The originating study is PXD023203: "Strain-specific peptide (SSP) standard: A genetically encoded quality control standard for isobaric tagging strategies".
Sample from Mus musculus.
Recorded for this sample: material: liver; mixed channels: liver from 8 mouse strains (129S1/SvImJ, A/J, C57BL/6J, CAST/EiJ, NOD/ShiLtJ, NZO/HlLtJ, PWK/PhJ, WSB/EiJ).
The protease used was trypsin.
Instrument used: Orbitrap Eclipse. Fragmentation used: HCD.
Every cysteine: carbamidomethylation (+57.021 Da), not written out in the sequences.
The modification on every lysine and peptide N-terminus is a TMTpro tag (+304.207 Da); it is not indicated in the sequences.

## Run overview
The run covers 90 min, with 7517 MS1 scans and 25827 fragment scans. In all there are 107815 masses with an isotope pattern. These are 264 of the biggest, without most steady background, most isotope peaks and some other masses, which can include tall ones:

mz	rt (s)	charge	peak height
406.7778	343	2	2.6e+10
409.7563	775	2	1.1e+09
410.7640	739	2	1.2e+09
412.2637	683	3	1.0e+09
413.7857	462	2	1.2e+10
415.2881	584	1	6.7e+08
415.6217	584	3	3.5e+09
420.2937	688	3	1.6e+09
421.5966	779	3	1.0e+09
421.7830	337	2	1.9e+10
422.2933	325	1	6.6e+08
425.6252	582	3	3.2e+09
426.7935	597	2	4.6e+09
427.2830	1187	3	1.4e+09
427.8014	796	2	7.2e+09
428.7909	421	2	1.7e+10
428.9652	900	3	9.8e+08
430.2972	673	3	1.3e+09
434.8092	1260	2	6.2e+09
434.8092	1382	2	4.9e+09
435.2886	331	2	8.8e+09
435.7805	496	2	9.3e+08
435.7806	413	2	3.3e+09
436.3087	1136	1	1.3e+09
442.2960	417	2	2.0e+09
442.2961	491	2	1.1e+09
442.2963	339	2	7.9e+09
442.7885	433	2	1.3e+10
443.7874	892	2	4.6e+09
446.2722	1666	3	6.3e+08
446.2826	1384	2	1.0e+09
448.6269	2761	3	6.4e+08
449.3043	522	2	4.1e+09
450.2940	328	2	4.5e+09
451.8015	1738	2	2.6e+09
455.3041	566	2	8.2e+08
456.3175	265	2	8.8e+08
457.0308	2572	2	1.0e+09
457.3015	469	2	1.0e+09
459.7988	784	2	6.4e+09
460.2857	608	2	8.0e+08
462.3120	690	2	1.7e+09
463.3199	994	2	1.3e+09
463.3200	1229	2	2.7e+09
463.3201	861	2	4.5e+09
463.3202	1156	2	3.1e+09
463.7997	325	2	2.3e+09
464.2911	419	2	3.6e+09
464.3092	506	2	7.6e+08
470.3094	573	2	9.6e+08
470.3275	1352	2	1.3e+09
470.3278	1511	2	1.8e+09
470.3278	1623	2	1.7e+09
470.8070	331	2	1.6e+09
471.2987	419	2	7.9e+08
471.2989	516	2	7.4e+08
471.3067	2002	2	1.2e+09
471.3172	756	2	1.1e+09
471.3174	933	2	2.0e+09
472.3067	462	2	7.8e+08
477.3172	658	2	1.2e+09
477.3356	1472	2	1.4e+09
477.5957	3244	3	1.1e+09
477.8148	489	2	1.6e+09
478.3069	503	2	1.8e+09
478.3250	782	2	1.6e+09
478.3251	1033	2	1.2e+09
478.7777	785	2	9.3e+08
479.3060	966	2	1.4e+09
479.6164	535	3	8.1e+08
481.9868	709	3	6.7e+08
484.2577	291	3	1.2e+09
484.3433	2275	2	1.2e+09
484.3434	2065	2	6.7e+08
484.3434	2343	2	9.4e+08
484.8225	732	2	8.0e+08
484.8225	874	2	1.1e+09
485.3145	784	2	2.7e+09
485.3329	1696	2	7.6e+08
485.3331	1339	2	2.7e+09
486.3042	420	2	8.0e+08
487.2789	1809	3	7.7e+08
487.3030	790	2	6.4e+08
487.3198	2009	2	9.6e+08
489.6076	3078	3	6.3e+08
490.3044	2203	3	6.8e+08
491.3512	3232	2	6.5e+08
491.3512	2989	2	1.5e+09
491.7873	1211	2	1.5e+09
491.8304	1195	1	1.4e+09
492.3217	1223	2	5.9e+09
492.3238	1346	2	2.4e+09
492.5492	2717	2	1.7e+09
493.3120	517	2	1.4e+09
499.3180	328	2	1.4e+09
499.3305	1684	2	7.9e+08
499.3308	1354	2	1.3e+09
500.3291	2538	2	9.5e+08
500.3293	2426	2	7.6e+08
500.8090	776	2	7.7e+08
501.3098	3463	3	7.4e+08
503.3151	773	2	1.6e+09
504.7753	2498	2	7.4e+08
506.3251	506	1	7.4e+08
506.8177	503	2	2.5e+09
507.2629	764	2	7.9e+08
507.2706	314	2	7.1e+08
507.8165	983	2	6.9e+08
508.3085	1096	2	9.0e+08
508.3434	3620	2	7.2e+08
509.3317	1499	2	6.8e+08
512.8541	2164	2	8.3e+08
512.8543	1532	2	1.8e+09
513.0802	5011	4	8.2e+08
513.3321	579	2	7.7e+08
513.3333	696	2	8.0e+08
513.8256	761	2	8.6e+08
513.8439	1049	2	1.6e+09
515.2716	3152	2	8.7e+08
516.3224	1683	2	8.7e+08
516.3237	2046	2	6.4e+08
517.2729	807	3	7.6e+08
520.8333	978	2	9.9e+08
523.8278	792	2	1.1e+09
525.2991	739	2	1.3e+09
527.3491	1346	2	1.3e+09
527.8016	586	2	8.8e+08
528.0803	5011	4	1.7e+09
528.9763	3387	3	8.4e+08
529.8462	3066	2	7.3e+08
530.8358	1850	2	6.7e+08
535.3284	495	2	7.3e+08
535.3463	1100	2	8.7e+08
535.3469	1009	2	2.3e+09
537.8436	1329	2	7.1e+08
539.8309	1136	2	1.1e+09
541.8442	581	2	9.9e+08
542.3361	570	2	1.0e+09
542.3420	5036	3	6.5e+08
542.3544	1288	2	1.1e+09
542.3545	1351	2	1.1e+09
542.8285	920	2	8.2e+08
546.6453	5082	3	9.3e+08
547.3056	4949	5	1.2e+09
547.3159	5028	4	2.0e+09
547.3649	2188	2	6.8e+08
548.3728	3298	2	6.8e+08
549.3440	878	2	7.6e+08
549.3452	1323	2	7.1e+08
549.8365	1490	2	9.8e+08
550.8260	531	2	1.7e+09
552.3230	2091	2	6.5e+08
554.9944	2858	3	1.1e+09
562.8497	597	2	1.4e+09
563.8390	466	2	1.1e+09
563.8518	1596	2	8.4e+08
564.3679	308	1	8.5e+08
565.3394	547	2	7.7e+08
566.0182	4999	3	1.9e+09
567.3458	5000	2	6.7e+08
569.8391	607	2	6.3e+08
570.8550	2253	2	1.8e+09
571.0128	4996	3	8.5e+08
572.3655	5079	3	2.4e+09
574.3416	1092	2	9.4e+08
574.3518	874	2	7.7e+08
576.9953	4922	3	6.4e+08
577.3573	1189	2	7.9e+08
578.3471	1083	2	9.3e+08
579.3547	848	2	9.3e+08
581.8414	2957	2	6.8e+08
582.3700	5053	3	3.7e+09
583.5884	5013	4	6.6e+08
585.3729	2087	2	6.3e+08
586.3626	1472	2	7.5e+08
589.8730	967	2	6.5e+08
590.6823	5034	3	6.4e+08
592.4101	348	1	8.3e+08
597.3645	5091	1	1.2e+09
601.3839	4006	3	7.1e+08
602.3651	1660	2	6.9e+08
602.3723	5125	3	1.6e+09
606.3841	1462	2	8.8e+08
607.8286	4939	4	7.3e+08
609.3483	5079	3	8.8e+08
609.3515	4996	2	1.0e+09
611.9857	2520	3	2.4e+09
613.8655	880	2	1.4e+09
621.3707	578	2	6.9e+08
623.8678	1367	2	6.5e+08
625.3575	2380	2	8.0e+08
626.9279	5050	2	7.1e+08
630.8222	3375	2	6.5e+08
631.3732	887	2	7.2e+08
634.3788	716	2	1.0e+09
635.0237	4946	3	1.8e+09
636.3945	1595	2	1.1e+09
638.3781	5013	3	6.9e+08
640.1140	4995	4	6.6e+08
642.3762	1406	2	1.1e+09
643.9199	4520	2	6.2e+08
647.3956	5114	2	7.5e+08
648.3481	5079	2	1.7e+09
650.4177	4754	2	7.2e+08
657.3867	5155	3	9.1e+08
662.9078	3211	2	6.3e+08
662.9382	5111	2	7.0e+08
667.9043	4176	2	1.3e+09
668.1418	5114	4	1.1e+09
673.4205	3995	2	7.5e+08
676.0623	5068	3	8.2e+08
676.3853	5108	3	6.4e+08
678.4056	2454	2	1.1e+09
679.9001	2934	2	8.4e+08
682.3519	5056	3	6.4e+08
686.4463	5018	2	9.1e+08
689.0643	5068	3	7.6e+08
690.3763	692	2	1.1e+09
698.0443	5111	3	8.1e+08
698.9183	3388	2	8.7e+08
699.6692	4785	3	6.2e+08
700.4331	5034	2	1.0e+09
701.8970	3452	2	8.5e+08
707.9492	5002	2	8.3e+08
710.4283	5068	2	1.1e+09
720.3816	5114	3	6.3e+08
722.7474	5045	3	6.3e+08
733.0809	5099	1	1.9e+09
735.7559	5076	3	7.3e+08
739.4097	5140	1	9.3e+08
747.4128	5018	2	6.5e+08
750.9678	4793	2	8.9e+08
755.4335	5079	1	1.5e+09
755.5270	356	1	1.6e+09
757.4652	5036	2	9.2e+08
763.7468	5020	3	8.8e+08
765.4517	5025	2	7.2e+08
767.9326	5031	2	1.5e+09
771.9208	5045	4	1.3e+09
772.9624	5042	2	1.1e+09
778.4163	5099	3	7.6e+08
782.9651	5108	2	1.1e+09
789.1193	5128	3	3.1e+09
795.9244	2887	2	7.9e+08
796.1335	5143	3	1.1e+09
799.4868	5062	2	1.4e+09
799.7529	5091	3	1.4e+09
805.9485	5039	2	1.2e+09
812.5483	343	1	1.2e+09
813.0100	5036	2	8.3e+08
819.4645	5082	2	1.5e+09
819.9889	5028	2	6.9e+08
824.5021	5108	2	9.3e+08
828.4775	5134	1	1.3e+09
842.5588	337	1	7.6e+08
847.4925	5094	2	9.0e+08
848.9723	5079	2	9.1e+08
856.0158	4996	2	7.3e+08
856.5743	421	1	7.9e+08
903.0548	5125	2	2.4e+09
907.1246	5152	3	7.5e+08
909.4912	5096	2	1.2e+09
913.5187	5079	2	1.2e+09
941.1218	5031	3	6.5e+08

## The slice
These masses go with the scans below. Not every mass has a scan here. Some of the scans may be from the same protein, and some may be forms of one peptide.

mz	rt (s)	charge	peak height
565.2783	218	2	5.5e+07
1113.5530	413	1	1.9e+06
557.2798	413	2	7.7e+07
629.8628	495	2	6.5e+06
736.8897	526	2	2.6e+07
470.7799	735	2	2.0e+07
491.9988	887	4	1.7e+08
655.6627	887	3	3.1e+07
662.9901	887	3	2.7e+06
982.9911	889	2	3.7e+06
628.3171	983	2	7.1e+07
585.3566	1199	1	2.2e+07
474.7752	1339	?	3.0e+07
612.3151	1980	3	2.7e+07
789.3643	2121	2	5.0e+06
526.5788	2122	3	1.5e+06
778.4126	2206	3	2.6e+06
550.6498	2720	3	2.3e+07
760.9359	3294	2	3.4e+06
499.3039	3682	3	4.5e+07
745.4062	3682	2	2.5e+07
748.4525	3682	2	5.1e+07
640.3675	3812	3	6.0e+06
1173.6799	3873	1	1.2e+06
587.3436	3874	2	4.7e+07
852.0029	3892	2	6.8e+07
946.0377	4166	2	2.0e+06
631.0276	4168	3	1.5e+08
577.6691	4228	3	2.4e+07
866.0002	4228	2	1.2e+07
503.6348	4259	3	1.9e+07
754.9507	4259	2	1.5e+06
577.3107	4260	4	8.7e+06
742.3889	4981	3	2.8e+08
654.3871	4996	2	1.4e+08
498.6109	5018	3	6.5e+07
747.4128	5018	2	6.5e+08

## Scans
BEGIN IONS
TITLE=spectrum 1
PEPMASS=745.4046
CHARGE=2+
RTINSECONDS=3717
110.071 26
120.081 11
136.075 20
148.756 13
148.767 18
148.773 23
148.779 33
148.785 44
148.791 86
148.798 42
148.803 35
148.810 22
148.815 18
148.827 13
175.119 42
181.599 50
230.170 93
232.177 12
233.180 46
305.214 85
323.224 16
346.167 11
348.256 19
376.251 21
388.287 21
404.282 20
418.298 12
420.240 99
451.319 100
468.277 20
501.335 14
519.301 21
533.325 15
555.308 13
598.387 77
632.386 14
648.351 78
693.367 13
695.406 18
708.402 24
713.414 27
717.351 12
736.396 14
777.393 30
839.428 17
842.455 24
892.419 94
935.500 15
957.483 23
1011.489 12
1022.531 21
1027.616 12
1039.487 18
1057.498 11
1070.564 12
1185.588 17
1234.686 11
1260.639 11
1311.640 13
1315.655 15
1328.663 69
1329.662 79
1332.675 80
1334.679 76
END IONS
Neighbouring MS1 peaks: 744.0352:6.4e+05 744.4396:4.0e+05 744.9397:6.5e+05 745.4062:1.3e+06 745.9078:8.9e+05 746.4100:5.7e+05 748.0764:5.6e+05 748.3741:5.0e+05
Peaks accounted for: y1 +K = 451.319; y2 +F = 598.387; y3 +D = 713.414; y4 +E = 842.455; y5 +D = 957.483; y6 +I = 1070.564; b1 +D = 420.240; b2 +I = 533.325; b3 +D = 648.351; b4 +E = 777.393; b5 +D = 892.419; b6 +F = 1039.487; y3-18 = 695.406; a6 = 1011.489; prec-18^2 = 736.396; F immonium = 120.081; whole tag = 305.214
Proposed peptide: DIDEDFK
Est. probability: 99%
Could also be: n/a
Source protein: Atlastin-2 (Atl2, Q6PA06)

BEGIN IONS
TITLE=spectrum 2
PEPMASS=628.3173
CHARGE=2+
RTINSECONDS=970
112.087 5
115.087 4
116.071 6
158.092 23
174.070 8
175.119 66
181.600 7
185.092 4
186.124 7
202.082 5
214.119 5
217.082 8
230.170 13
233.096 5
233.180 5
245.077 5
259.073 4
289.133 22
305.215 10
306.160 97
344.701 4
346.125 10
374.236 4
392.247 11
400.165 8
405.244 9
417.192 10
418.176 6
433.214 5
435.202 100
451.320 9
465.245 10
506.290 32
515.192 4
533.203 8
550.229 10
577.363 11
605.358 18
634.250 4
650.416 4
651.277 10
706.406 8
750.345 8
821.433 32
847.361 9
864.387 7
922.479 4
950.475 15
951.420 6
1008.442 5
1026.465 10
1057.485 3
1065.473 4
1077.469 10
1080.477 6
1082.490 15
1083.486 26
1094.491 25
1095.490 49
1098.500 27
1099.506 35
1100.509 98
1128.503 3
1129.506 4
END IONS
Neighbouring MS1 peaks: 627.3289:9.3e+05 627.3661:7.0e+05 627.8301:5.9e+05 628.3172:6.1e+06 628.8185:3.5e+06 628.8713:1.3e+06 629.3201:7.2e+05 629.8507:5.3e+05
Peaks accounted for: y1 +R = 175.119; y2 +M = 306.160; y3 +E = 435.202; y4 +D = 550.229; y5 +T = 651.277; y6 +V = 750.345; y7 +N = 864.387; b1 +S = 392.247; b2 +N = 506.290; b3 +V = 605.358; b4 +T = 706.406; b5 +D = 821.433; b6 +E = 950.475; y1-17 = 158.092; y2-17 = 289.133; y3-18 = 417.192; y3-17 = 418.176; y4-17 = 533.203; y5-17 = 634.250; y7-17 = 847.361; a3 = 577.363; a6 = 922.479; internal-NV-28 = 186.124; internal-NV = 214.119; internal-TD = 217.082; internal-DE = 245.077; internal-TDE = 346.125; R-17 immonium = 112.087; whole tag = 305.215
Proposed peptide: SNVTDEMR
Est. probability: 99%
Could also be: n/a
Source protein: Aldehyde dehydrogenase 1A1 (Aldh1a1, P24549) (or a close relative)

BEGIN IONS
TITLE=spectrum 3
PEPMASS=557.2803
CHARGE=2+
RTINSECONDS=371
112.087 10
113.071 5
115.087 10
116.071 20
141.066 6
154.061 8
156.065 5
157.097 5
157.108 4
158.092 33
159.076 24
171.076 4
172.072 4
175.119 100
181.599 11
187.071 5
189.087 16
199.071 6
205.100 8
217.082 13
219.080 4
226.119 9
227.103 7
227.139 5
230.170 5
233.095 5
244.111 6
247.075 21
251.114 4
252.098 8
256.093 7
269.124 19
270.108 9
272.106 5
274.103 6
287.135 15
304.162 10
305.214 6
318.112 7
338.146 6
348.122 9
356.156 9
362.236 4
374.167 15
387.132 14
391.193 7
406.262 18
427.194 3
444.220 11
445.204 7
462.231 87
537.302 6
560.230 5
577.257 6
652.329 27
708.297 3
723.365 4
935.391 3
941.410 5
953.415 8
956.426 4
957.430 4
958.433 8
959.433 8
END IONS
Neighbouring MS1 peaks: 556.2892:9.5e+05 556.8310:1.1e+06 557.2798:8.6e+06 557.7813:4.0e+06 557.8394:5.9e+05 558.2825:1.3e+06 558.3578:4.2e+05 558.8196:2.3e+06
Peaks accounted for: y1 +R = 175.119; y2 +E = 304.162; y3 +S = 391.193; y4 +A = 462.231; y5 +D = 577.257; y6 +M = 708.297; b1 +T = 406.262; b2 +M = 537.302; b3 +D = 652.329; b4 +A = 723.365; y1-18 = 157.108; y1-17 = 158.092; y2-17 = 287.135; y3-17 = 374.167; y4-18 = 444.220; y4-17 = 445.204; y5-17 = 560.230; internal-AS-18 = 141.066; internal-AS = 159.076; internal-DA = 187.071; internal-SE-28 = 189.087; internal-SE-18 = 199.071; internal-SE = 217.082; internal-MD-28 = 219.080; internal-MD = 247.075; internal-DAS-18 = 256.093; internal-DAS = 274.103; internal-MDA = 318.112; R-17 immonium = 112.087; whole tag = 305.214
Proposed peptide: TMDASER
Est. probability: 99%
Could also be: n/a
Source protein: Aldehyde dehydrogenase 1A1 (Aldh1a1, P24549) (or a close relative)

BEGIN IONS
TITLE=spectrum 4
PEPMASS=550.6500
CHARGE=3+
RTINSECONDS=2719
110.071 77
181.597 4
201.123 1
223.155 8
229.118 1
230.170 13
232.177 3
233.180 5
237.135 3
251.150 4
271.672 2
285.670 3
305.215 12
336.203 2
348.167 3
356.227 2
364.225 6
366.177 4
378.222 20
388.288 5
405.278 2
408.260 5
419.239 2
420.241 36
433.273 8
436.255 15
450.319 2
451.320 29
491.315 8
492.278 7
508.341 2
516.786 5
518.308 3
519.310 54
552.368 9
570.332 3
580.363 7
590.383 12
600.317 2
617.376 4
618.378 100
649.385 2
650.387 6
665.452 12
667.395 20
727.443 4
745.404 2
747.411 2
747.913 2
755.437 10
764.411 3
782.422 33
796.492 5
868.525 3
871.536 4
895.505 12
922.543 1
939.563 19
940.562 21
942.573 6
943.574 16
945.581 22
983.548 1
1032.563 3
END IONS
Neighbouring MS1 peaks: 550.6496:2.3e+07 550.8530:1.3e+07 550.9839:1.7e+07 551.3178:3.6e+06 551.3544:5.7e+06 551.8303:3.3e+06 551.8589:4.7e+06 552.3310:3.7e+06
Peaks accounted for: y1 +K = 451.320; y2 +E = 580.363; y3 +S = 667.395; y4 +D = 782.422; y5 +I = 895.505; y6 +H = 1032.563; y6^2 = 516.786; b1 +D = 420.241; b2 +V = 519.310; b3 +V = 618.378; b4 +H = 755.437; b4^2 = 378.222; b5 +I = 868.525; b6 +D = 983.548; b6^2 = 492.278; b8^2 +SE = 600.317; y3-18 = 649.385; y4-18 = 764.411; a2 = 491.315; a3 = 590.383; a4 = 727.443; internal-ID-28 = 201.123; internal-HI-28 = 223.155; internal-ID = 229.118; internal-VH = 237.135; internal-HI = 251.150; internal-VVH = 336.203; internal-HID = 366.177; H immonium = 110.071; whole tag = 305.215
Proposed peptide: DVVHIDSEK
Est. probability: 99%
Could also be: n/a
Source protein: Protein disulfide-isomerase A5 (Pdia5, Q921X9)

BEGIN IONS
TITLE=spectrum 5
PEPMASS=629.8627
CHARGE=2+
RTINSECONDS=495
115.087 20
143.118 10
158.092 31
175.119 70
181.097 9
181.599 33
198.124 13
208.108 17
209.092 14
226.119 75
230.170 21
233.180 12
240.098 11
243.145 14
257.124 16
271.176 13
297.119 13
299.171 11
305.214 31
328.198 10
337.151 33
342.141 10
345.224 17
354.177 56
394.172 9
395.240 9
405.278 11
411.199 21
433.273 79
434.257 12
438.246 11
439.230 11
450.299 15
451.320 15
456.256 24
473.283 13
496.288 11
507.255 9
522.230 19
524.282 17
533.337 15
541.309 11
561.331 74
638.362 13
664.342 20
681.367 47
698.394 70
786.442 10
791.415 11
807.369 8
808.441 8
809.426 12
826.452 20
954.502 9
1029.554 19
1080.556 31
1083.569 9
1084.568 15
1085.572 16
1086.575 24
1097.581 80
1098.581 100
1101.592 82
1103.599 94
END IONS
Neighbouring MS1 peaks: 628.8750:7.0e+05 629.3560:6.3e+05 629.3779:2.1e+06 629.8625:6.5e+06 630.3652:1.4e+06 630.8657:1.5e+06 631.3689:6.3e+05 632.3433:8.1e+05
Peaks accounted for: y1 +R = 175.119; y3 +GL = 345.224; y4 +Q = 473.283; y6 +PQ = 698.394; y7 +Q = 826.452; b1 +Q = 433.273; b2 +Q = 561.331; b4 +PQ = 786.442; y1-17 = 158.092; y2-17 = 271.176; y3-17 = 328.198; y4-17 = 456.256; y6-17 = 681.367; y7-17 = 809.426; b6-17 = 954.502; a1 = 405.278; a2 = 533.337; internal-QGL = 299.171; internal-QPQ = 354.177; internal-PQQG = 411.199; internal-PQQGL = 524.282; whole tag = 305.214
Proposed peptide: QQPQQGLR
Est. probability: 99%
Could also be: n/a
Source protein: Atlastin-2 (Atl2, Q6PA06)

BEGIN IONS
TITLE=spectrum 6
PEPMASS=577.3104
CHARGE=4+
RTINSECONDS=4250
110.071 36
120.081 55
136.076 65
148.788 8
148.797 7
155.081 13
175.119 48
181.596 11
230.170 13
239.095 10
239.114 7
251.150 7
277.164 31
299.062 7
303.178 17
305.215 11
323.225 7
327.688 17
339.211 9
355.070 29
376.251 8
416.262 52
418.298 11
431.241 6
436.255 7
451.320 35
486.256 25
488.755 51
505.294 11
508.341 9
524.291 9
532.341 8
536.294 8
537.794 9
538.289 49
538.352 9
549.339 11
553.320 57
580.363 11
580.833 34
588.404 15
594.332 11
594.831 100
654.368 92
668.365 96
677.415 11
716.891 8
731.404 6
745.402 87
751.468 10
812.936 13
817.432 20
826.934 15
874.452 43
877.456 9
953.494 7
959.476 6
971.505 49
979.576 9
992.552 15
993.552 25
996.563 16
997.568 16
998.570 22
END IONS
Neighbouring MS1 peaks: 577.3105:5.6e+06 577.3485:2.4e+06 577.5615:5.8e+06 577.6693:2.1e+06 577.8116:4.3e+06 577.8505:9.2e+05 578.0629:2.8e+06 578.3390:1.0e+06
Peaks accounted for: y1 +R = 175.119; y2 +Q = 303.178; y3 +L = 416.262; y4 +H = 553.320; y4^2 = 277.164; y5 +T = 654.368; y5^2 = 327.688; y6 +Y = 817.432; y7 +G = 874.452; y8 +P = 971.505; y8^2 = 486.256; b1 +A = 376.251; b2 +E = 505.294; b5^2 +AER = 431.241; b6^2 +D = 488.755; b7^2 +V = 538.289; b8^2 +L = 594.831; b9^2 +F = 668.365; b10^2 +P = 716.891; b11^2 +G = 745.402; b12^2 +Y = 826.934; b13^2 +T = 877.456; y4-17 = 536.294; y8-18 = 953.494; b6-17 = 959.476; internal-PG = 155.081; internal-TH = 239.114; internal-HL = 251.150; H immonium = 110.071; F immonium = 120.081; Y immonium = 136.076; whole tag = 305.215
Proposed peptide: AEAERDVLFPGYTHLQR
Est. probability: 99%
Could also be: n/a
Source protein: Argininosuccinate lyase (Asl, Q91YI0)

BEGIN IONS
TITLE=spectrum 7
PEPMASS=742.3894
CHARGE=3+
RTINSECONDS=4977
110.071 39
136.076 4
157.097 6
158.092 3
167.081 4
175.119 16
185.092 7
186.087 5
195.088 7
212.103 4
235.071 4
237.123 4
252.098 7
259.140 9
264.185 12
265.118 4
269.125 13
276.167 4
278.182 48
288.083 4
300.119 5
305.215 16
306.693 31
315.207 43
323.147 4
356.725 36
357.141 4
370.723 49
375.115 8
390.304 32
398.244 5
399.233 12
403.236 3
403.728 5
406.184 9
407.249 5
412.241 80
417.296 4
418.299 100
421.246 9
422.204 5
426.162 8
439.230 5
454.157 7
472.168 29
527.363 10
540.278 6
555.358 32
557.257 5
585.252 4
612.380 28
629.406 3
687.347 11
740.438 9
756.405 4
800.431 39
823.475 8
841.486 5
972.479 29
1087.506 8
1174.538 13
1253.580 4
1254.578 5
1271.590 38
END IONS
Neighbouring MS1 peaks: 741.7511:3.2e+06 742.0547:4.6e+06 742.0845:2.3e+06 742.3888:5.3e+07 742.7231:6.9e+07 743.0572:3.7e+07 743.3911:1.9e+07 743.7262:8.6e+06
Peaks accounted for: y1 +R = 175.119; y2 +T = 276.167; y3 +Y = 439.230; y4 +T = 540.278; y5 +F = 687.347; y6 +I = 800.431; y8 +GD = 972.479; y9 +D = 1087.506; y10 +S = 1174.538; y11 +P = 1271.590; b1 +I = 418.299; b2 +H = 555.358; b2^2 = 278.182; b3 +G = 612.380; b3^2 = 306.693; b4 +Q = 740.438; b4^2 = 370.723; b5 +T = 841.486; b5^2 = 421.246; y1-17 = 158.092; y2-17 = 259.140; y3-17 = 422.204; y11-18 = 1253.580; b5-18 = 823.475; b5-18^2 = 412.241; a1 = 390.304; a2 = 527.363; internal-PS-28 = 157.097; internal-PS-18 = 167.081; internal-PS = 185.092; internal-GQ = 186.087; internal-HG = 195.088; internal-TY-28 = 237.123; internal-TY = 265.118; internal-DGD = 288.083; internal-PSD = 300.119; internal-HGQ = 323.147; internal-PSDG = 357.141; internal-SDGD = 375.115; internal-PSDGD = 472.168; internal-PSDGDI = 585.252; H immonium = 110.071; Y immonium = 136.076; whole tag = 305.215; y11-18 isotope = 1254.578
Proposed peptide: IHGQTIPSDGDIFTYTR
Est. probability: 99%
Could also be: n/a
Source protein: Aldehyde dehydrogenase 1A1 (Aldh1a1, P24549)

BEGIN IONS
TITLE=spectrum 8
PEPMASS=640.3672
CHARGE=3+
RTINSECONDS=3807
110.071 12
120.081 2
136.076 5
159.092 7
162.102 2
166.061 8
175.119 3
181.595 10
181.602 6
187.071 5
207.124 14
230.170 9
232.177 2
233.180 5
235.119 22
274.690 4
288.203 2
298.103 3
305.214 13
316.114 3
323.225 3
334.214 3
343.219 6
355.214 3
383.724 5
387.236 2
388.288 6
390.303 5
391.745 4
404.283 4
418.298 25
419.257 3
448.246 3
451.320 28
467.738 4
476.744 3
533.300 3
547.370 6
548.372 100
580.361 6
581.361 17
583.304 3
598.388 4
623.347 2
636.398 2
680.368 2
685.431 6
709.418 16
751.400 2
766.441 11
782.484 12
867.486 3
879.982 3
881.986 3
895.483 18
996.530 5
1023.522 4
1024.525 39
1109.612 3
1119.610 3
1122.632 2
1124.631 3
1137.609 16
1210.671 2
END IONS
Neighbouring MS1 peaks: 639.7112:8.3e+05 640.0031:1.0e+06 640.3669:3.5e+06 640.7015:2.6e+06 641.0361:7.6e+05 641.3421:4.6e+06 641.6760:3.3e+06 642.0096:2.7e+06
Peaks accounted for: y1 +K = 451.320; y2 +P = 548.372; y2^2 = 274.690; y3 +H = 685.431; y3^2 = 343.219; y4 +P = 782.484; y4^2 = 391.745; y8 = 1210.671; y10^2 +YQ = 751.400; b1 +I = 418.298; b2 +Y = 581.361; b3 +Q = 709.418; b4 +G = 766.441; b5 +E = 895.483; b6 +E = 1024.525; b7 +L = 1137.609; a1 = 390.303; a5 = 867.486; a6 = 996.530; a7 = 1109.612; internal-GE = 187.071; internal-PH-28 = 207.124; internal-PH = 235.119; internal-GEE-18 = 298.103; internal-GEE = 316.114; H immonium = 110.071; Y immonium = 136.076; whole tag = 305.214
Proposed peptide: IYQGEELPHPK
Est. probability: 99%
Could also be: n/a
Source protein: Atlastin-2 (Atl2, Q6PA06) (or a close relative)

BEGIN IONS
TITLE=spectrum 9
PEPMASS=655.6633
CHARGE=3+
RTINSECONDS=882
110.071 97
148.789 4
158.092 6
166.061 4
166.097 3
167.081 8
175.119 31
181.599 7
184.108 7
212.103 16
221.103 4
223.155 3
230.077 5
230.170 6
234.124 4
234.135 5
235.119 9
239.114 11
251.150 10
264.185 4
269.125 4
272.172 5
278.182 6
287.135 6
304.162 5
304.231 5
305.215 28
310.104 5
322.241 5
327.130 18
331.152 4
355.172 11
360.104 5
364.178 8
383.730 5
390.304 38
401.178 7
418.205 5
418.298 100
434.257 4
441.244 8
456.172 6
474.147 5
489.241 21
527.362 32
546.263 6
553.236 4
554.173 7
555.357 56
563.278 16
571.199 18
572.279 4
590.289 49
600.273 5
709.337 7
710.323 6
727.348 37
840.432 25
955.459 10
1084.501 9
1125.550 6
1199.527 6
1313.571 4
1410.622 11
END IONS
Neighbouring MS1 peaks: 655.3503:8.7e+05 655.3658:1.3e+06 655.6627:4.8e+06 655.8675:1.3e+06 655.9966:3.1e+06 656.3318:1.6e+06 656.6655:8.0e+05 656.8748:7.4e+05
Peaks accounted for: y1 +R = 175.119; y2 +E = 304.162; y3 +N = 418.205; y4 +A = 489.241; y5 +T = 590.289; y6 +H = 727.348; y6^2 = 364.178; y7 +I = 840.432; y8 +D = 955.459; y9 +E = 1084.501; y10 +D = 1199.527; y10^2 = 600.273; y11 +N = 1313.571; y12 +P = 1410.622; b1 +L = 418.298; b2 +H = 555.357; b2^2 = 278.182; b4^2 +PN = 383.730; b5^2 +D = 441.244; b7 +ED = 1125.550; b7^2 = 563.278; y1-17 = 158.092; y2-17 = 287.135; y3-17 = 401.178; y5-18 = 572.279; y6-18 = 709.337; y6-17 = 710.323; y6-18^2 = 355.172; a1 = 390.304; a2 = 527.362; internal-PN-28 = 184.108; internal-PN = 212.103; internal-HT-18 = 221.103; internal-IH-28 = 223.155; internal-ND = 230.077; internal-HP = 235.119; internal-HT = 239.114; internal-IH = 251.150; internal-PND = 327.130; internal-DED = 360.104; internal-PNDE = 456.172; internal-NDED = 474.147; internal-PNDED = 571.199; H immonium = 110.071; whole tag = 305.215
Proposed peptide: LHPNDEDIHTANER
Est. probability: 99%
Could also be: n/a
Source protein: Argininosuccinate lyase (Asl, Q91YI0)

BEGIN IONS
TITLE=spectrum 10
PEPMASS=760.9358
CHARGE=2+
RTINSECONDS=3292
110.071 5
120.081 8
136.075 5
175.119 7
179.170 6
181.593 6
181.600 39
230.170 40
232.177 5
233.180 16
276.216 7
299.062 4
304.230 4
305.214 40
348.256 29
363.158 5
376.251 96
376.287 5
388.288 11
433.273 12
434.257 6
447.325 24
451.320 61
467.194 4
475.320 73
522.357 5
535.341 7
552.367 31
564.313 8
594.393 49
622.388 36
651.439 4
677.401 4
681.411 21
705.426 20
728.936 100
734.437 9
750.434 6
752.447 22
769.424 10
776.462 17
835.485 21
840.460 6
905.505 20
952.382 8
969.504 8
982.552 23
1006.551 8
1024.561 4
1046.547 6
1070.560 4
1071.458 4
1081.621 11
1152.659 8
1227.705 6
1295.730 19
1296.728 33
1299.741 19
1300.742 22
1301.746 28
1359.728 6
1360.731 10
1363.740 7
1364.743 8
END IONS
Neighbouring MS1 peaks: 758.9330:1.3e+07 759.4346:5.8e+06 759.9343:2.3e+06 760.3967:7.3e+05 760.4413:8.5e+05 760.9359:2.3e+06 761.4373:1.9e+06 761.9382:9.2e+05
Peaks accounted for: y1 +K = 451.320; y2 +T = 552.367; y3 +E = 681.411; y4 +A = 752.447; y6 +FM(ox) = 1046.547; b1 +A = 376.251; b2 +V = 475.320; b3 +F = 622.388; b4 +M(ox) = 769.424; b5 +A = 840.460; b6 +E = 969.504; b7 +T = 1070.560; y2-17 = 535.341; y4-18 = 734.437; y5-64 = 835.485; y6-64 = 982.552; y7-64 = 1081.621; y7-18^2 = 564.313; b4-64 = 705.426; b5-64 = 776.462; b6-64 = 905.505; b7-64 = 1006.551; a1 = 348.256; a2 = 447.325; a3 = 594.393; prec-64^2 = 728.936; F immonium = 120.081; whole tag = 305.214
Proposed peptide: AVFM(ox)AETK
Est. probability: 99%
Could also be: n/a
Source protein: Argininosuccinate lyase (Asl, Q91YI0)

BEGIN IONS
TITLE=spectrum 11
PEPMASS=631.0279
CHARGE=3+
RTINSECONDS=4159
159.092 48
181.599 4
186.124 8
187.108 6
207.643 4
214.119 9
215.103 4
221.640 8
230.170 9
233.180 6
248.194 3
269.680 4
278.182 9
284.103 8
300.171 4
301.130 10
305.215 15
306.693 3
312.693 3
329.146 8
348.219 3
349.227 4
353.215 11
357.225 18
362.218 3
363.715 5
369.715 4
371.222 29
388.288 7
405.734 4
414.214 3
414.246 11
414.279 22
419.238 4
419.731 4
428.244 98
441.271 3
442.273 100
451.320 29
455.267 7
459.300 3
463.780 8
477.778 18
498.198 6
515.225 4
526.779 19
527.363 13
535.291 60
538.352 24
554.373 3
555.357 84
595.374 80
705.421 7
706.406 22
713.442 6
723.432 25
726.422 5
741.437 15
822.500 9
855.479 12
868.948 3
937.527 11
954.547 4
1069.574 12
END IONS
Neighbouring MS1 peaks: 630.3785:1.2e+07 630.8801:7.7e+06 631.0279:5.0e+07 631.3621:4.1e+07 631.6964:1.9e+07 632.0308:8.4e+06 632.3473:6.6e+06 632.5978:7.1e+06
Peaks accounted for: y1 +K = 451.320; y2 +S = 538.352; y2^2 = 269.680; y3 +G = 595.374; y4 +Q = 723.432; y4^2 = 362.218; y5 +V = 822.500; y6 +D = 937.527; b1 +H = 442.273; b1^2 = 221.640; b2 +L = 555.357; b2^2 = 278.182; b3 +W = 741.437; b3^2 = 371.222; b4 +N = 855.479; b4^2 = 428.244; b5 +V = 954.547; b5^2 = 477.778; b6 +D = 1069.574; b6^2 = 535.291; y4-18 = 705.421; y4-17 = 706.406; y4-18^2 = 353.215; b4-18^2 = 419.238; b4-17^2 = 419.731; b6-17^2 = 526.779; a1 = 414.279; a2 = 527.363; a3 = 713.442; internal-NV-28 = 186.124; internal-VD-28 = 187.108; internal-NV = 214.119; internal-VD = 215.103; internal-LW = 300.171; internal-WN = 301.130; internal-NVD = 329.146; internal-LWN = 414.214; internal-WNVD = 515.225; W immonium = 159.092; whole tag = 305.215
Proposed peptide: HLWNVDVQGSK
Est. probability: 99%
Could also be: n/a
Source protein: Argininosuccinate lyase (Asl, Q91YI0)

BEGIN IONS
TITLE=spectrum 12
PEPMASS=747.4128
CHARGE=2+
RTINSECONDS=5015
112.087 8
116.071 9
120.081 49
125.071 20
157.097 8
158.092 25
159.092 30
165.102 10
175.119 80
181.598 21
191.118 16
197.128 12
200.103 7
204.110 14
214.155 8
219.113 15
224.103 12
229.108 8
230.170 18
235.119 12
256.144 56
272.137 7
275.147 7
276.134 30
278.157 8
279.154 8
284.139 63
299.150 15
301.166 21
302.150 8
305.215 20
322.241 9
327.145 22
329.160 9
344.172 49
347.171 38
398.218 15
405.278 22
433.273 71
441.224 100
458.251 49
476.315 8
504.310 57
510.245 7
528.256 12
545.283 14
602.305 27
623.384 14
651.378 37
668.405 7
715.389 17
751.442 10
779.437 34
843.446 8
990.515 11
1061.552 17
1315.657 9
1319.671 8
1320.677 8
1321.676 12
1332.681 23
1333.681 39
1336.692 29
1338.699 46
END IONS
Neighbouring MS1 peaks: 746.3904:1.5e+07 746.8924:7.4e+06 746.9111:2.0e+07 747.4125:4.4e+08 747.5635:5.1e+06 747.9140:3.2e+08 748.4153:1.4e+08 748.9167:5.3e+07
Peaks accounted for: y1 +R = 175.119; y3 +PW = 458.251; y4 +S = 545.283; y5 +G = 602.305; y6 +I = 715.389; y7 +Q = 843.446; y8 +F = 990.515; y9 +A = 1061.552; b1 +Q = 433.273; b2 +A = 504.310; b3 +F = 651.378; b4 +Q = 779.437; y1-17 = 158.092; y2-17 = 344.172; y3-17 = 441.224; y4-17 = 528.256; a1 = 405.278; a2 = 476.315; a3 = 623.384; a4 = 751.442; internal-AF-28 = 191.118; internal-AF = 219.113; internal-PW-28 = 256.144; internal-FQ = 276.134; internal-PW = 284.139; internal-AFQ = 347.171; R-17 immonium = 112.087; F immonium = 120.081; W immonium = 159.092; whole tag = 305.215
Proposed peptide: QAFQIGSPWR
Est. probability: 99%
Could also be: n/a
Source protein: Aldehyde dehydrogenase 1A1 (Aldh1a1, P24549) (or a close relative)

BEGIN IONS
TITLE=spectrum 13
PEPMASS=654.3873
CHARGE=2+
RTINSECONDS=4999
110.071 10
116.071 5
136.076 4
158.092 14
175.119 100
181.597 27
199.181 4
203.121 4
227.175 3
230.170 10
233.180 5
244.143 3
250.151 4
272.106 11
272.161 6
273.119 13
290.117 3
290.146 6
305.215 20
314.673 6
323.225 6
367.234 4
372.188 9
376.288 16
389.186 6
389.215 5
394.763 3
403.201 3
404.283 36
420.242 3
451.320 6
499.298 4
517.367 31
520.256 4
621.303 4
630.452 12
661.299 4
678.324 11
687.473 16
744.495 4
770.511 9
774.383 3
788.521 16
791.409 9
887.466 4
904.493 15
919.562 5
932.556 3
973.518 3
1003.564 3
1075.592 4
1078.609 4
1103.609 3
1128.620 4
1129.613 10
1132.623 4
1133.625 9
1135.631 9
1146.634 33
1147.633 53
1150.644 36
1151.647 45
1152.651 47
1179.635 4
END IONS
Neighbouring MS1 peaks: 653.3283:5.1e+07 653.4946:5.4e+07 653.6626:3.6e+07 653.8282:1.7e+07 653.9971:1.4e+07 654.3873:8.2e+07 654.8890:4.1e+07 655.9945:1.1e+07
Peaks accounted for: y1 +R = 175.119; y2 +D = 290.146; y3 +V = 389.215; y4 +M = 520.256; y5 +T = 621.303; y6 +G = 678.324; y7 +I = 791.409; y8 +L = 904.493; b1 +V = 404.283; b2 +L = 517.367; b3 +I = 630.452; b4 +G = 687.473; b5 +T = 788.521; b6 +M = 919.562; y1-17 = 158.092; y2-17 = 273.119; y3-17 = 372.188; y6-17 = 661.299; y7-17 = 774.383; y8-17 = 887.466; b5-18 = 770.511; a1 = 376.288; internal-LI-28 = 199.181; internal-LI = 227.175; internal-GTM-18 = 272.106; internal-IGT = 272.161; internal-GTM = 290.117; internal-GTMV = 389.186; internal-IGTM = 403.201; whole tag = 305.215
Proposed peptide: VLIGTMVDR
Est. probability: 99%
Could also be: n/a
Source protein: Argininosuccinate lyase (Asl, Q91YI0)

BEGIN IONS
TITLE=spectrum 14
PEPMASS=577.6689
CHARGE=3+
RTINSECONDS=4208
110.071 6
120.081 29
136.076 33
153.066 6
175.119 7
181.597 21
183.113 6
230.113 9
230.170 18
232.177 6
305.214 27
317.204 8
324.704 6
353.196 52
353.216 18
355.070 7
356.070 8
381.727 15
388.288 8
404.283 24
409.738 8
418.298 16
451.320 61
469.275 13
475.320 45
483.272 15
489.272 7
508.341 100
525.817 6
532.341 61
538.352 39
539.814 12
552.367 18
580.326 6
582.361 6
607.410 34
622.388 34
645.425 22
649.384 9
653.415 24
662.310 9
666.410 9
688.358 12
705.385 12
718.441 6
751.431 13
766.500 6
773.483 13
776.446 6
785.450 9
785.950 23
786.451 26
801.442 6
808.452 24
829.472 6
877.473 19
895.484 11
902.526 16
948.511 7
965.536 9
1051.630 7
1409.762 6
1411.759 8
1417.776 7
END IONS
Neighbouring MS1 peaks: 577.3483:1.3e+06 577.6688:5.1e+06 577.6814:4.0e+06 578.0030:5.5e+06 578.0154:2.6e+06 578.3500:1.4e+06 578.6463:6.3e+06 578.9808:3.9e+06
Peaks accounted for: y1 +K = 451.320; y2 +G = 508.341; y3 +V = 607.410; b1 +V = 404.283; b2 +A = 475.320; b3 +F = 622.388; b4 +T(fo) = 751.431; b5 +G = 808.452; b6 +S = 895.484; y4-17 = 718.441; b6-18 = 877.473; F immonium = 120.081; whole tag = 305.214
Proposed peptide: VAFT(fo)GSTQVGK
Est. probability: 90%
Could also be: n/a
Source protein: Aldehyde dehydrogenase 1A1 (Aldh1a1, P24549)

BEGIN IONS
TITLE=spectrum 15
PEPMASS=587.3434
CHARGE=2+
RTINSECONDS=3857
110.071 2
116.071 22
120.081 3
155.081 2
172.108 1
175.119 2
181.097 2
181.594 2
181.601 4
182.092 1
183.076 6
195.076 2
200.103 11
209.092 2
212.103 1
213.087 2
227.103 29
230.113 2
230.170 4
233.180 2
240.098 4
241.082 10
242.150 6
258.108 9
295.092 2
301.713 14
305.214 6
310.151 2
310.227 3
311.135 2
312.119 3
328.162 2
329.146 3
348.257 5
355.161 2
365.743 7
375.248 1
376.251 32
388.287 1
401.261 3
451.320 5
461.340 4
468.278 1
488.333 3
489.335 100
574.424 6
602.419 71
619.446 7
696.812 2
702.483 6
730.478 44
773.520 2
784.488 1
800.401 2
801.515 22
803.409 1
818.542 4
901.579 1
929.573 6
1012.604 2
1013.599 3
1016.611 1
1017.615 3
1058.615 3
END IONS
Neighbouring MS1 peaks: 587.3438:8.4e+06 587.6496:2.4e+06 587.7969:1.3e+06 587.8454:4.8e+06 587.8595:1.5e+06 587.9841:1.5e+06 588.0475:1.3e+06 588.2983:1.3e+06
Peaks accounted for: y1 +P = 116.071; b1 +A = 376.251; b2 +L = 489.335; b3 +L = 602.419; b4 +Q = 730.478; b5 +A = 801.515; b6 +Q = 929.573; b7 +E = 1058.615; y2-18 = 227.103; y3-18 = 355.161; b5-17 = 784.488; a1 = 348.257; a2 = 461.340; a3 = 574.424; a4 = 702.483; a5 = 773.520; a6 = 901.579; internal-QA-28 = 172.108; internal-QA = 200.103; internal-QE-28 = 230.113; internal-QE-18 = 240.098; internal-LQ = 242.150; internal-QE = 258.108; internal-AQE-18 = 311.135; internal-QAQ = 328.162; internal-AQE = 329.146; whole tag = 305.214
Proposed peptide: ALLQAQEP
Est. probability: 99%
Could also be: n/a
Source protein: Argininosuccinate lyase (Asl, Q91YI0)

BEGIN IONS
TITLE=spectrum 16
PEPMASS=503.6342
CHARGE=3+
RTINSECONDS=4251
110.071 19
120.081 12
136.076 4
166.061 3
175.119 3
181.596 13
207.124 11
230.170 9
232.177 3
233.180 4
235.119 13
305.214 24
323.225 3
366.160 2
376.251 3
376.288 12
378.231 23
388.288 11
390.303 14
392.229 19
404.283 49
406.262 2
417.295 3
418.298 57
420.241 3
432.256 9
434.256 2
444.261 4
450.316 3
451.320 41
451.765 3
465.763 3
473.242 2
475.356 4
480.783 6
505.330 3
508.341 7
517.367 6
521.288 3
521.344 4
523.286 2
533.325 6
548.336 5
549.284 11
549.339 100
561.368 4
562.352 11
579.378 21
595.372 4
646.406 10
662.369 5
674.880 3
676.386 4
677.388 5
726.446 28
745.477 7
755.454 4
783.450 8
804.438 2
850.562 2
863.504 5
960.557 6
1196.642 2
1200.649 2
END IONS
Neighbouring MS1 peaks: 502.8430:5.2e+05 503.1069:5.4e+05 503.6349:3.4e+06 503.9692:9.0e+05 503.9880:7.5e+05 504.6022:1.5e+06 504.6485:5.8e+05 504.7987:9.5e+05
Peaks accounted for: y1 +K = 451.320; y2 +Q = 579.378; y3 +F = 726.446; y4 +H = 863.504; y4^2 = 432.256; y5 +P = 960.557; y5^2 = 480.783; b1 +I = 418.298; b2 +M = 549.339; b4 +PH = 783.450; b4^2 = 392.229; b5^2 +F = 465.763; y2-18 = 561.368; y2-17 = 562.352; a1 = 390.303; a2 = 521.344; a4 = 755.454; internal-PH-28 = 207.124; internal-PH = 235.119; internal-MPH = 366.160; H immonium = 110.071; F immonium = 120.081; whole tag = 305.214
Proposed peptide: IMPHFQK
Est. probability: 99%
Could also be: n/a
Source protein: Protein disulfide-isomerase A5 (Pdia5, Q921X9)

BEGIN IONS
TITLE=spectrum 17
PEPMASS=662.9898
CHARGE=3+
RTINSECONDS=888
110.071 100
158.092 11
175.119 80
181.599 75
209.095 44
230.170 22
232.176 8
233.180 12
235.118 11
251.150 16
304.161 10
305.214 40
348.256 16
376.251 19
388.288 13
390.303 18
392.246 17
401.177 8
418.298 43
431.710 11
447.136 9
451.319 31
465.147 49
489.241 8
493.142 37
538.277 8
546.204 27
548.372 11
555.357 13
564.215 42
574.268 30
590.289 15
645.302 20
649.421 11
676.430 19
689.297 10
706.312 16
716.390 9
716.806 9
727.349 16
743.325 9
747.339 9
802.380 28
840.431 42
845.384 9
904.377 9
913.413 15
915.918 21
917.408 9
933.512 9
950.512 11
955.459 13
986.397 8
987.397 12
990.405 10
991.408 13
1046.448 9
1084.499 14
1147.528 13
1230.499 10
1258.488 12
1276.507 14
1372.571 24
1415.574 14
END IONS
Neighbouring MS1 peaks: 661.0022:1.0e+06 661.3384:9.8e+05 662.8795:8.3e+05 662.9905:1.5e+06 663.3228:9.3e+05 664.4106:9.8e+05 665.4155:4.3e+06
Against scan 9, this peptide measures about 21.98 Da heavier. The peaks in common include scan 9's y1, y2, y4, y5, y6, y7, y8 and y9. Moved by the same mass, divided by the ion's charge: that scan's b7 to 1147.528, b7^2 to 574.268.
Peaks accounted for: y1 +R = 175.119; y2 +E = 304.161; y4 +AN = 489.241; y5 +T = 590.289; y6 +H = 727.349; y7 +I = 840.431; y8 +D = 955.459; y9 +E = 1084.499; y12^2 +PND(na) = 716.806; b1 +L = 418.298; b2 +H = 555.357; b7 = 1147.528; b7^2 = 574.268; y1-17 = 158.092; y3-17 = 401.177; y12-17 = 1415.574; a1 = 390.303; H immonium = 110.071; whole tag = 305.214
Proposed peptide: LHPNDEDIHTANER with a sodium ion in place of a proton (+21.982 Da); the site is not settled
Est. probability: 90%
Could also be: n/a
Source protein: Argininosuccinate lyase (Asl, Q91YI0)

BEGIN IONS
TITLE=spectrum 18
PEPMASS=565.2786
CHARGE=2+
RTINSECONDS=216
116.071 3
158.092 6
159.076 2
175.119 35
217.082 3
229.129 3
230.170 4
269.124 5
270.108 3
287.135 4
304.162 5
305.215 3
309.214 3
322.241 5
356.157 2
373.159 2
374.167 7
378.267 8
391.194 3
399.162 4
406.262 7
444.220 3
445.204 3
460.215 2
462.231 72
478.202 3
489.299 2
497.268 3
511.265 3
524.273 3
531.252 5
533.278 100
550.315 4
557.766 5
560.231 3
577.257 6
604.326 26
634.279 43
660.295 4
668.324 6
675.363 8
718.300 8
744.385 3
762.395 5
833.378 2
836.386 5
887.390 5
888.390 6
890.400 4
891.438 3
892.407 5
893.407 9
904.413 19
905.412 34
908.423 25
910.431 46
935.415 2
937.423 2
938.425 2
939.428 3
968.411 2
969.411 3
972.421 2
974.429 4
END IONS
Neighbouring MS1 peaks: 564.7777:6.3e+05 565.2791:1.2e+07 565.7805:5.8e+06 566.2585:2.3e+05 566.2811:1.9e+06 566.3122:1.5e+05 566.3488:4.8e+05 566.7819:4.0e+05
Against scan 3, this peptide measures about 16.00 Da heavier. Recurring here: that scan's b1, y1, y2, y3, y4 and y5. Moved by the same mass: scan 3's b3 to 668.324.
Peaks accounted for: y1 +R = 175.119; y2 +E = 304.162; y3 +S = 391.194; y4 +A = 462.231; y5 +D = 577.257; b1 +T = 406.262; b3 +M(ox)D = 668.324; y1-17 = 158.092; y2-17 = 287.135; y3-17 = 374.167; y4-18 = 444.220; y4-17 = 445.204; y5-17 = 560.231; y6-64 = 660.295; b2-64 = 489.299; b3-64 = 604.326; b4-64 = 675.363; b5-64 = 762.395; b6-64 = 891.438; b6-18 = 937.423; a1 = 378.267; prec-64^2 = 533.278; whole tag = 305.215; b6-18 isotope = 938.425; b6-18 2nd isotope = 939.428
Proposed peptide: TM(ox)DASER
Est. probability: 99%
Could also be: n/a
Source protein: Aldehyde dehydrogenase 1A1 (Aldh1a1, P24549) (or a close relative)

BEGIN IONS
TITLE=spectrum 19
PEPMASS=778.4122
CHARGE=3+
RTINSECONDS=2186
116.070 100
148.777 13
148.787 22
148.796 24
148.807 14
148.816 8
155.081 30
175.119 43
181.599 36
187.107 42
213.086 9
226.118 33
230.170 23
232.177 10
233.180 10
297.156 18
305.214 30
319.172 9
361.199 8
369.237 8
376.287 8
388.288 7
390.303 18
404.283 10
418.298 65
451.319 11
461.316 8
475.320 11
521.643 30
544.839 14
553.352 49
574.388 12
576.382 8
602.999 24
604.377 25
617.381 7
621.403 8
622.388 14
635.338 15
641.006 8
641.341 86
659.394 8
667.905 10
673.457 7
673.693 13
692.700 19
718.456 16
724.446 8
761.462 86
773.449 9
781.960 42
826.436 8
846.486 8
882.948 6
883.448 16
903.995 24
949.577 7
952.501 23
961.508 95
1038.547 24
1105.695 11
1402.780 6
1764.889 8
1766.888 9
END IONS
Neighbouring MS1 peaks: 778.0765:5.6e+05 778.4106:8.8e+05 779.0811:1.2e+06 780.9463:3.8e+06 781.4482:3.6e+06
Peaks accounted for: y1 +P = 116.070; y2 +A = 187.107; b1 +R = 461.316; b4 +KPD = 1105.695; b4^2 = 553.352; b5^2 +Q = 617.381; b6^2 +T = 667.905; b7^2 +L = 724.446; b8^2 +D = 781.960; b9^2 +E = 846.486; b10^2 +D = 903.995; b11^2 +D = 961.508; b13^2 +PG = 1038.547; y4-18 = 297.156; b4-17^2 = 544.839; b6-17^2 = 659.394; b8-17^2 = 773.449; b11-18^2 = 952.501; internal-PGA = 226.118; whole tag = 305.214
Proposed peptide: RKPDQTLDEDDPGAAP
Est. probability: 99%
Could also be: n/a
Source protein: Basigin (Bsg, P18572)

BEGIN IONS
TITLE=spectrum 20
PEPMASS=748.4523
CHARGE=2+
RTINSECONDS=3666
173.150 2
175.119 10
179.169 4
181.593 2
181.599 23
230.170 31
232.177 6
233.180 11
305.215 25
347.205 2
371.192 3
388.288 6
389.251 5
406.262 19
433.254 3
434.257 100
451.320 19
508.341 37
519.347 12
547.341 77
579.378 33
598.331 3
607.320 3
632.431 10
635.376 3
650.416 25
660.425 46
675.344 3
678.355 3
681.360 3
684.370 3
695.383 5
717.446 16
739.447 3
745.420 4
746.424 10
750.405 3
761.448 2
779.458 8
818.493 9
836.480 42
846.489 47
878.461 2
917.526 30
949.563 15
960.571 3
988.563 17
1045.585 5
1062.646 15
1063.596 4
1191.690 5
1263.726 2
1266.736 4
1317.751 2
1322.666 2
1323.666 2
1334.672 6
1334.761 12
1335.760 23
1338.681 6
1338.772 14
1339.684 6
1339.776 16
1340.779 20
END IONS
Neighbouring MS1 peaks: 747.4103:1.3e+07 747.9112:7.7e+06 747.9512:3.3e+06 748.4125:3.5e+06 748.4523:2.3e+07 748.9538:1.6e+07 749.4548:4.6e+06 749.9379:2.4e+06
Peaks accounted for: y1 +K = 451.320; y2 +G = 508.341; y3 +A = 579.378; y4 +A = 650.416; y5 +E = 779.458; y6 +G = 836.480; y7 +I = 949.563; y8 +L = 1062.646; b1 +E = 434.257; b2 +L = 547.341; b3 +I = 660.425; b4 +G = 717.446; b5 +E = 846.489; b6 +A = 917.526; b7 +A = 988.563; b8 +G = 1045.585; y5-18 = 761.448; a1 = 406.262; a2 = 519.347; a3 = 632.431; a5 = 818.493; a7 = 960.571; prec-18^2 = 739.447; internal-IGEA = 371.192; whole tag = 305.215
Proposed peptide: ELIGEAAGK
Est. probability: 99%
Could also be: n/a
Source protein: Argininosuccinate lyase (Asl, Q91YI0)

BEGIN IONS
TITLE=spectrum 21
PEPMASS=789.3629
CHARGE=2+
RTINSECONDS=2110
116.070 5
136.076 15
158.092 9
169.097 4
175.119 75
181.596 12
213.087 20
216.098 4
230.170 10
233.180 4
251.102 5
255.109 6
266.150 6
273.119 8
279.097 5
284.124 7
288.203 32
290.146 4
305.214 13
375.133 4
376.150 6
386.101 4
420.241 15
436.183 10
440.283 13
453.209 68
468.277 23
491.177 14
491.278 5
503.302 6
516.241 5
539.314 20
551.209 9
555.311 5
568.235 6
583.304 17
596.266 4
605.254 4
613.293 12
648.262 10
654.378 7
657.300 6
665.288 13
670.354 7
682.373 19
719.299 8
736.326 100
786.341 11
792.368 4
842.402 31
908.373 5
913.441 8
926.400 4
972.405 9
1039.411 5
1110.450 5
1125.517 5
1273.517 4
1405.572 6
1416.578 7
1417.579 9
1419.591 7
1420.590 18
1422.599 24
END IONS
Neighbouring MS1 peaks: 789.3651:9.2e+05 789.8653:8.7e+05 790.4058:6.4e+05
Peaks accounted for: y1 +R = 175.119; y2 +D = 290.146; y3 +Y = 453.209; y4 +D = 568.235; y5 +P = 665.288; y6 +A = 736.326; y8 +GD = 908.373; y9 +M = 1039.411; y10 +A = 1110.450; b1 +Y = 468.277; b2 +A = 539.314; b3 +M = 670.354; b5 +GD = 842.402; b6 +A = 913.441; b8 +PD = 1125.517; y1-17 = 158.092; y2-17 = 273.119; y3-17 = 436.183; y4-17 = 551.209; y5-17 = 648.262; y6-17 = 719.299; a1 = 440.283; internal-AP = 169.097; internal-PD = 213.087; internal-DY-28 = 251.102; internal-DY = 279.097; internal-DAP = 284.124; internal-AMGD = 375.133; internal-PDY = 376.150; internal-PDYD = 491.177; Y immonium = 136.076; whole tag = 305.214
Proposed peptide: YAMGDAPDYDR
Est. probability: 99%
Could also be: n/a
Source protein: Glutathione S-transferase Mu 6 (Gstm6, O35660)

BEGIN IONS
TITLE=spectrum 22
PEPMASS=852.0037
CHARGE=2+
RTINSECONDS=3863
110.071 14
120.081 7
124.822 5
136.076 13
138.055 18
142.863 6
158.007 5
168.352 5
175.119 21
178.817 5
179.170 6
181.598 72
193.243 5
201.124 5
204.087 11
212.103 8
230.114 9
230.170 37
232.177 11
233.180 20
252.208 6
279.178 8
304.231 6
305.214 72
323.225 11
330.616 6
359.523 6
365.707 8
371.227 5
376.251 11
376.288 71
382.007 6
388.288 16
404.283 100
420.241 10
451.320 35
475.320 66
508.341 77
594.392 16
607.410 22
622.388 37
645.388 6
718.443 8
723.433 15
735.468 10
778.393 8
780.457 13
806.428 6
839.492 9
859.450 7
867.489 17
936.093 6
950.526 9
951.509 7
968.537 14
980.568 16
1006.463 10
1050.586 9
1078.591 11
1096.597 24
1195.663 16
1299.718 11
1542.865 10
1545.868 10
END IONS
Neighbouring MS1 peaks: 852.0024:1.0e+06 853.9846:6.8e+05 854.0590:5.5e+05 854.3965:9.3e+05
Relative to scan 14, this peptide measures about 27.99 Da lighter. The peaks in common include that scan's b1, b2, b3, y1, y2 and y3. Moved by the same mass: scan 14's b4 to 723.433, b5 to 780.457, b6 to 867.489.
Peaks accounted for: y1 +K = 451.320; y2 +G = 508.341; y3 +V = 607.410; y4 +Q = 735.468; y7 +GST = 980.568; y10 +AFT = 1299.718; b1 +V = 404.283; b2 +A = 475.320; b3 +F = 622.388; b4 +T = 723.433; b5 +G = 780.457; b6 +S = 867.489; b7 +T = 968.537; b8 +Q = 1096.597; b9 +V = 1195.663; y4-17 = 718.443; b7-18 = 950.526; b8-18 = 1078.591; a1 = 376.288; a3 = 594.392; a6 = 839.492; internal-TQ-18 = 212.103; internal-TQ = 230.114; F immonium = 120.081; whole tag = 305.214
Proposed peptide: VAFTGSTQVGK
Est. probability: 99%
Could also be: n/a
Source protein: Aldehyde dehydrogenase 1A1 (Aldh1a1, P24549)

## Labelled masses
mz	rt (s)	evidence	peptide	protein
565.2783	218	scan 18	TM(ox)DASER	Aldh1a1 (or a close relative)
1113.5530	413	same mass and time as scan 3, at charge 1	TMDASER	Aldh1a1 (or a close relative)
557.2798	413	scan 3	TMDASER	Aldh1a1 (or a close relative)
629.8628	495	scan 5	QQPQQGLR	Atl2
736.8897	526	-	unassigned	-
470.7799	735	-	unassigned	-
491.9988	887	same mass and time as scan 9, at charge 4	LHPNDEDIHTANER	Asl
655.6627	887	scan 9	LHPNDEDIHTANER	Asl
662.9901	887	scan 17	LHPNDEDIHTANER with a sodium ion in place of a proton (+21.982 Da); the site is not settled	Asl
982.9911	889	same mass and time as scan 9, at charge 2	LHPNDEDIHTANER	Asl
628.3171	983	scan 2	SNVTDEMR	Aldh1a1 (or a close relative)
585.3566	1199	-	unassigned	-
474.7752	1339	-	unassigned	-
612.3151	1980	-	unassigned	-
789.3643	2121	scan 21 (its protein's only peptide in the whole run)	YAMGDAPDYDR	Gstm6 (rests on one peptide)
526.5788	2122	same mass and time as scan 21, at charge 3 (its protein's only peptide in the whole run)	YAMGDAPDYDR	Gstm6 (rests on one peptide)
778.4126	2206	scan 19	RKPDQTLDEDDPGAAP	Bsg
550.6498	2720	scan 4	DVVHIDSEK	Pdia5
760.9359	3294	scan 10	AVFM(ox)AETK	Asl
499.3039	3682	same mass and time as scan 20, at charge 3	ELIGEAAGK	Asl
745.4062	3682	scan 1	DIDEDFK	Atl2
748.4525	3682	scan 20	ELIGEAAGK	Asl
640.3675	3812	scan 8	IYQGEELPHPK	Atl2 (or a close relative)
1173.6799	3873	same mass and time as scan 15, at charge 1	ALLQAQEP	Asl
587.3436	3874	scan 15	ALLQAQEP	Asl
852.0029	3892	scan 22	VAFTGSTQVGK	Aldh1a1
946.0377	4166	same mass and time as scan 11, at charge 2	HLWNVDVQGSK	Asl
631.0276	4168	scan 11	HLWNVDVQGSK	Asl
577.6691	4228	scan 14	VAFT(fo)GSTQVGK	Aldh1a1
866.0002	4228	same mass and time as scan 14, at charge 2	VAFT(fo)GSTQVGK	Aldh1a1
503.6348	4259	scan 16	IMPHFQK	Pdia5
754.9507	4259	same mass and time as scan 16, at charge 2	IMPHFQK	Pdia5
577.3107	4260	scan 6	AEAERDVLFPGYTHLQR	Asl
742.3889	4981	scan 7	IHGQTIPSDGDIFTYTR	Aldh1a1
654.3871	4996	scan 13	VLIGTMVDR	Asl
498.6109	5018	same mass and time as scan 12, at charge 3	QAFQIGSPWR	Aldh1a1 (or a close relative)
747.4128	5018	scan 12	QAFQIGSPWR	Aldh1a1 (or a close relative)

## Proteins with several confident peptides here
- Scans 1, 5 and 8: 3 peptides of Atlastin-2 (Atl2, Q6PA06). These scans cover residues 11-18, 315-321 and 362-372 of its 583 residues. 1 of the peptides could also come from a close relative.
- Scans 2, 3, 7, 12, 14, 18 and 22: 5 peptides of Aldehyde dehydrogenase 1A1 (Aldh1a1, P24549). These scans cover residues 69-85, 140-156, 242-252 and 388-395 of its 501 residues. 3 of the peptides could also come from a close relative.
- Scans 4 and 16: 2 peptides of Protein disulfide-isomerase A5 (Pdia5, Q921X9). These scans cover residues 150-158 and 186-192 of its 517 residues.
- Scans 6, 9, 10, 11, 13, 15, 17 and 20: 7 peptides of Argininosuccinate lyase (Asl, Q91YI0). These scans cover residues 33-43, 81-94, 98-106, 138-163, 394-401 and 457-464 of its 464 residues.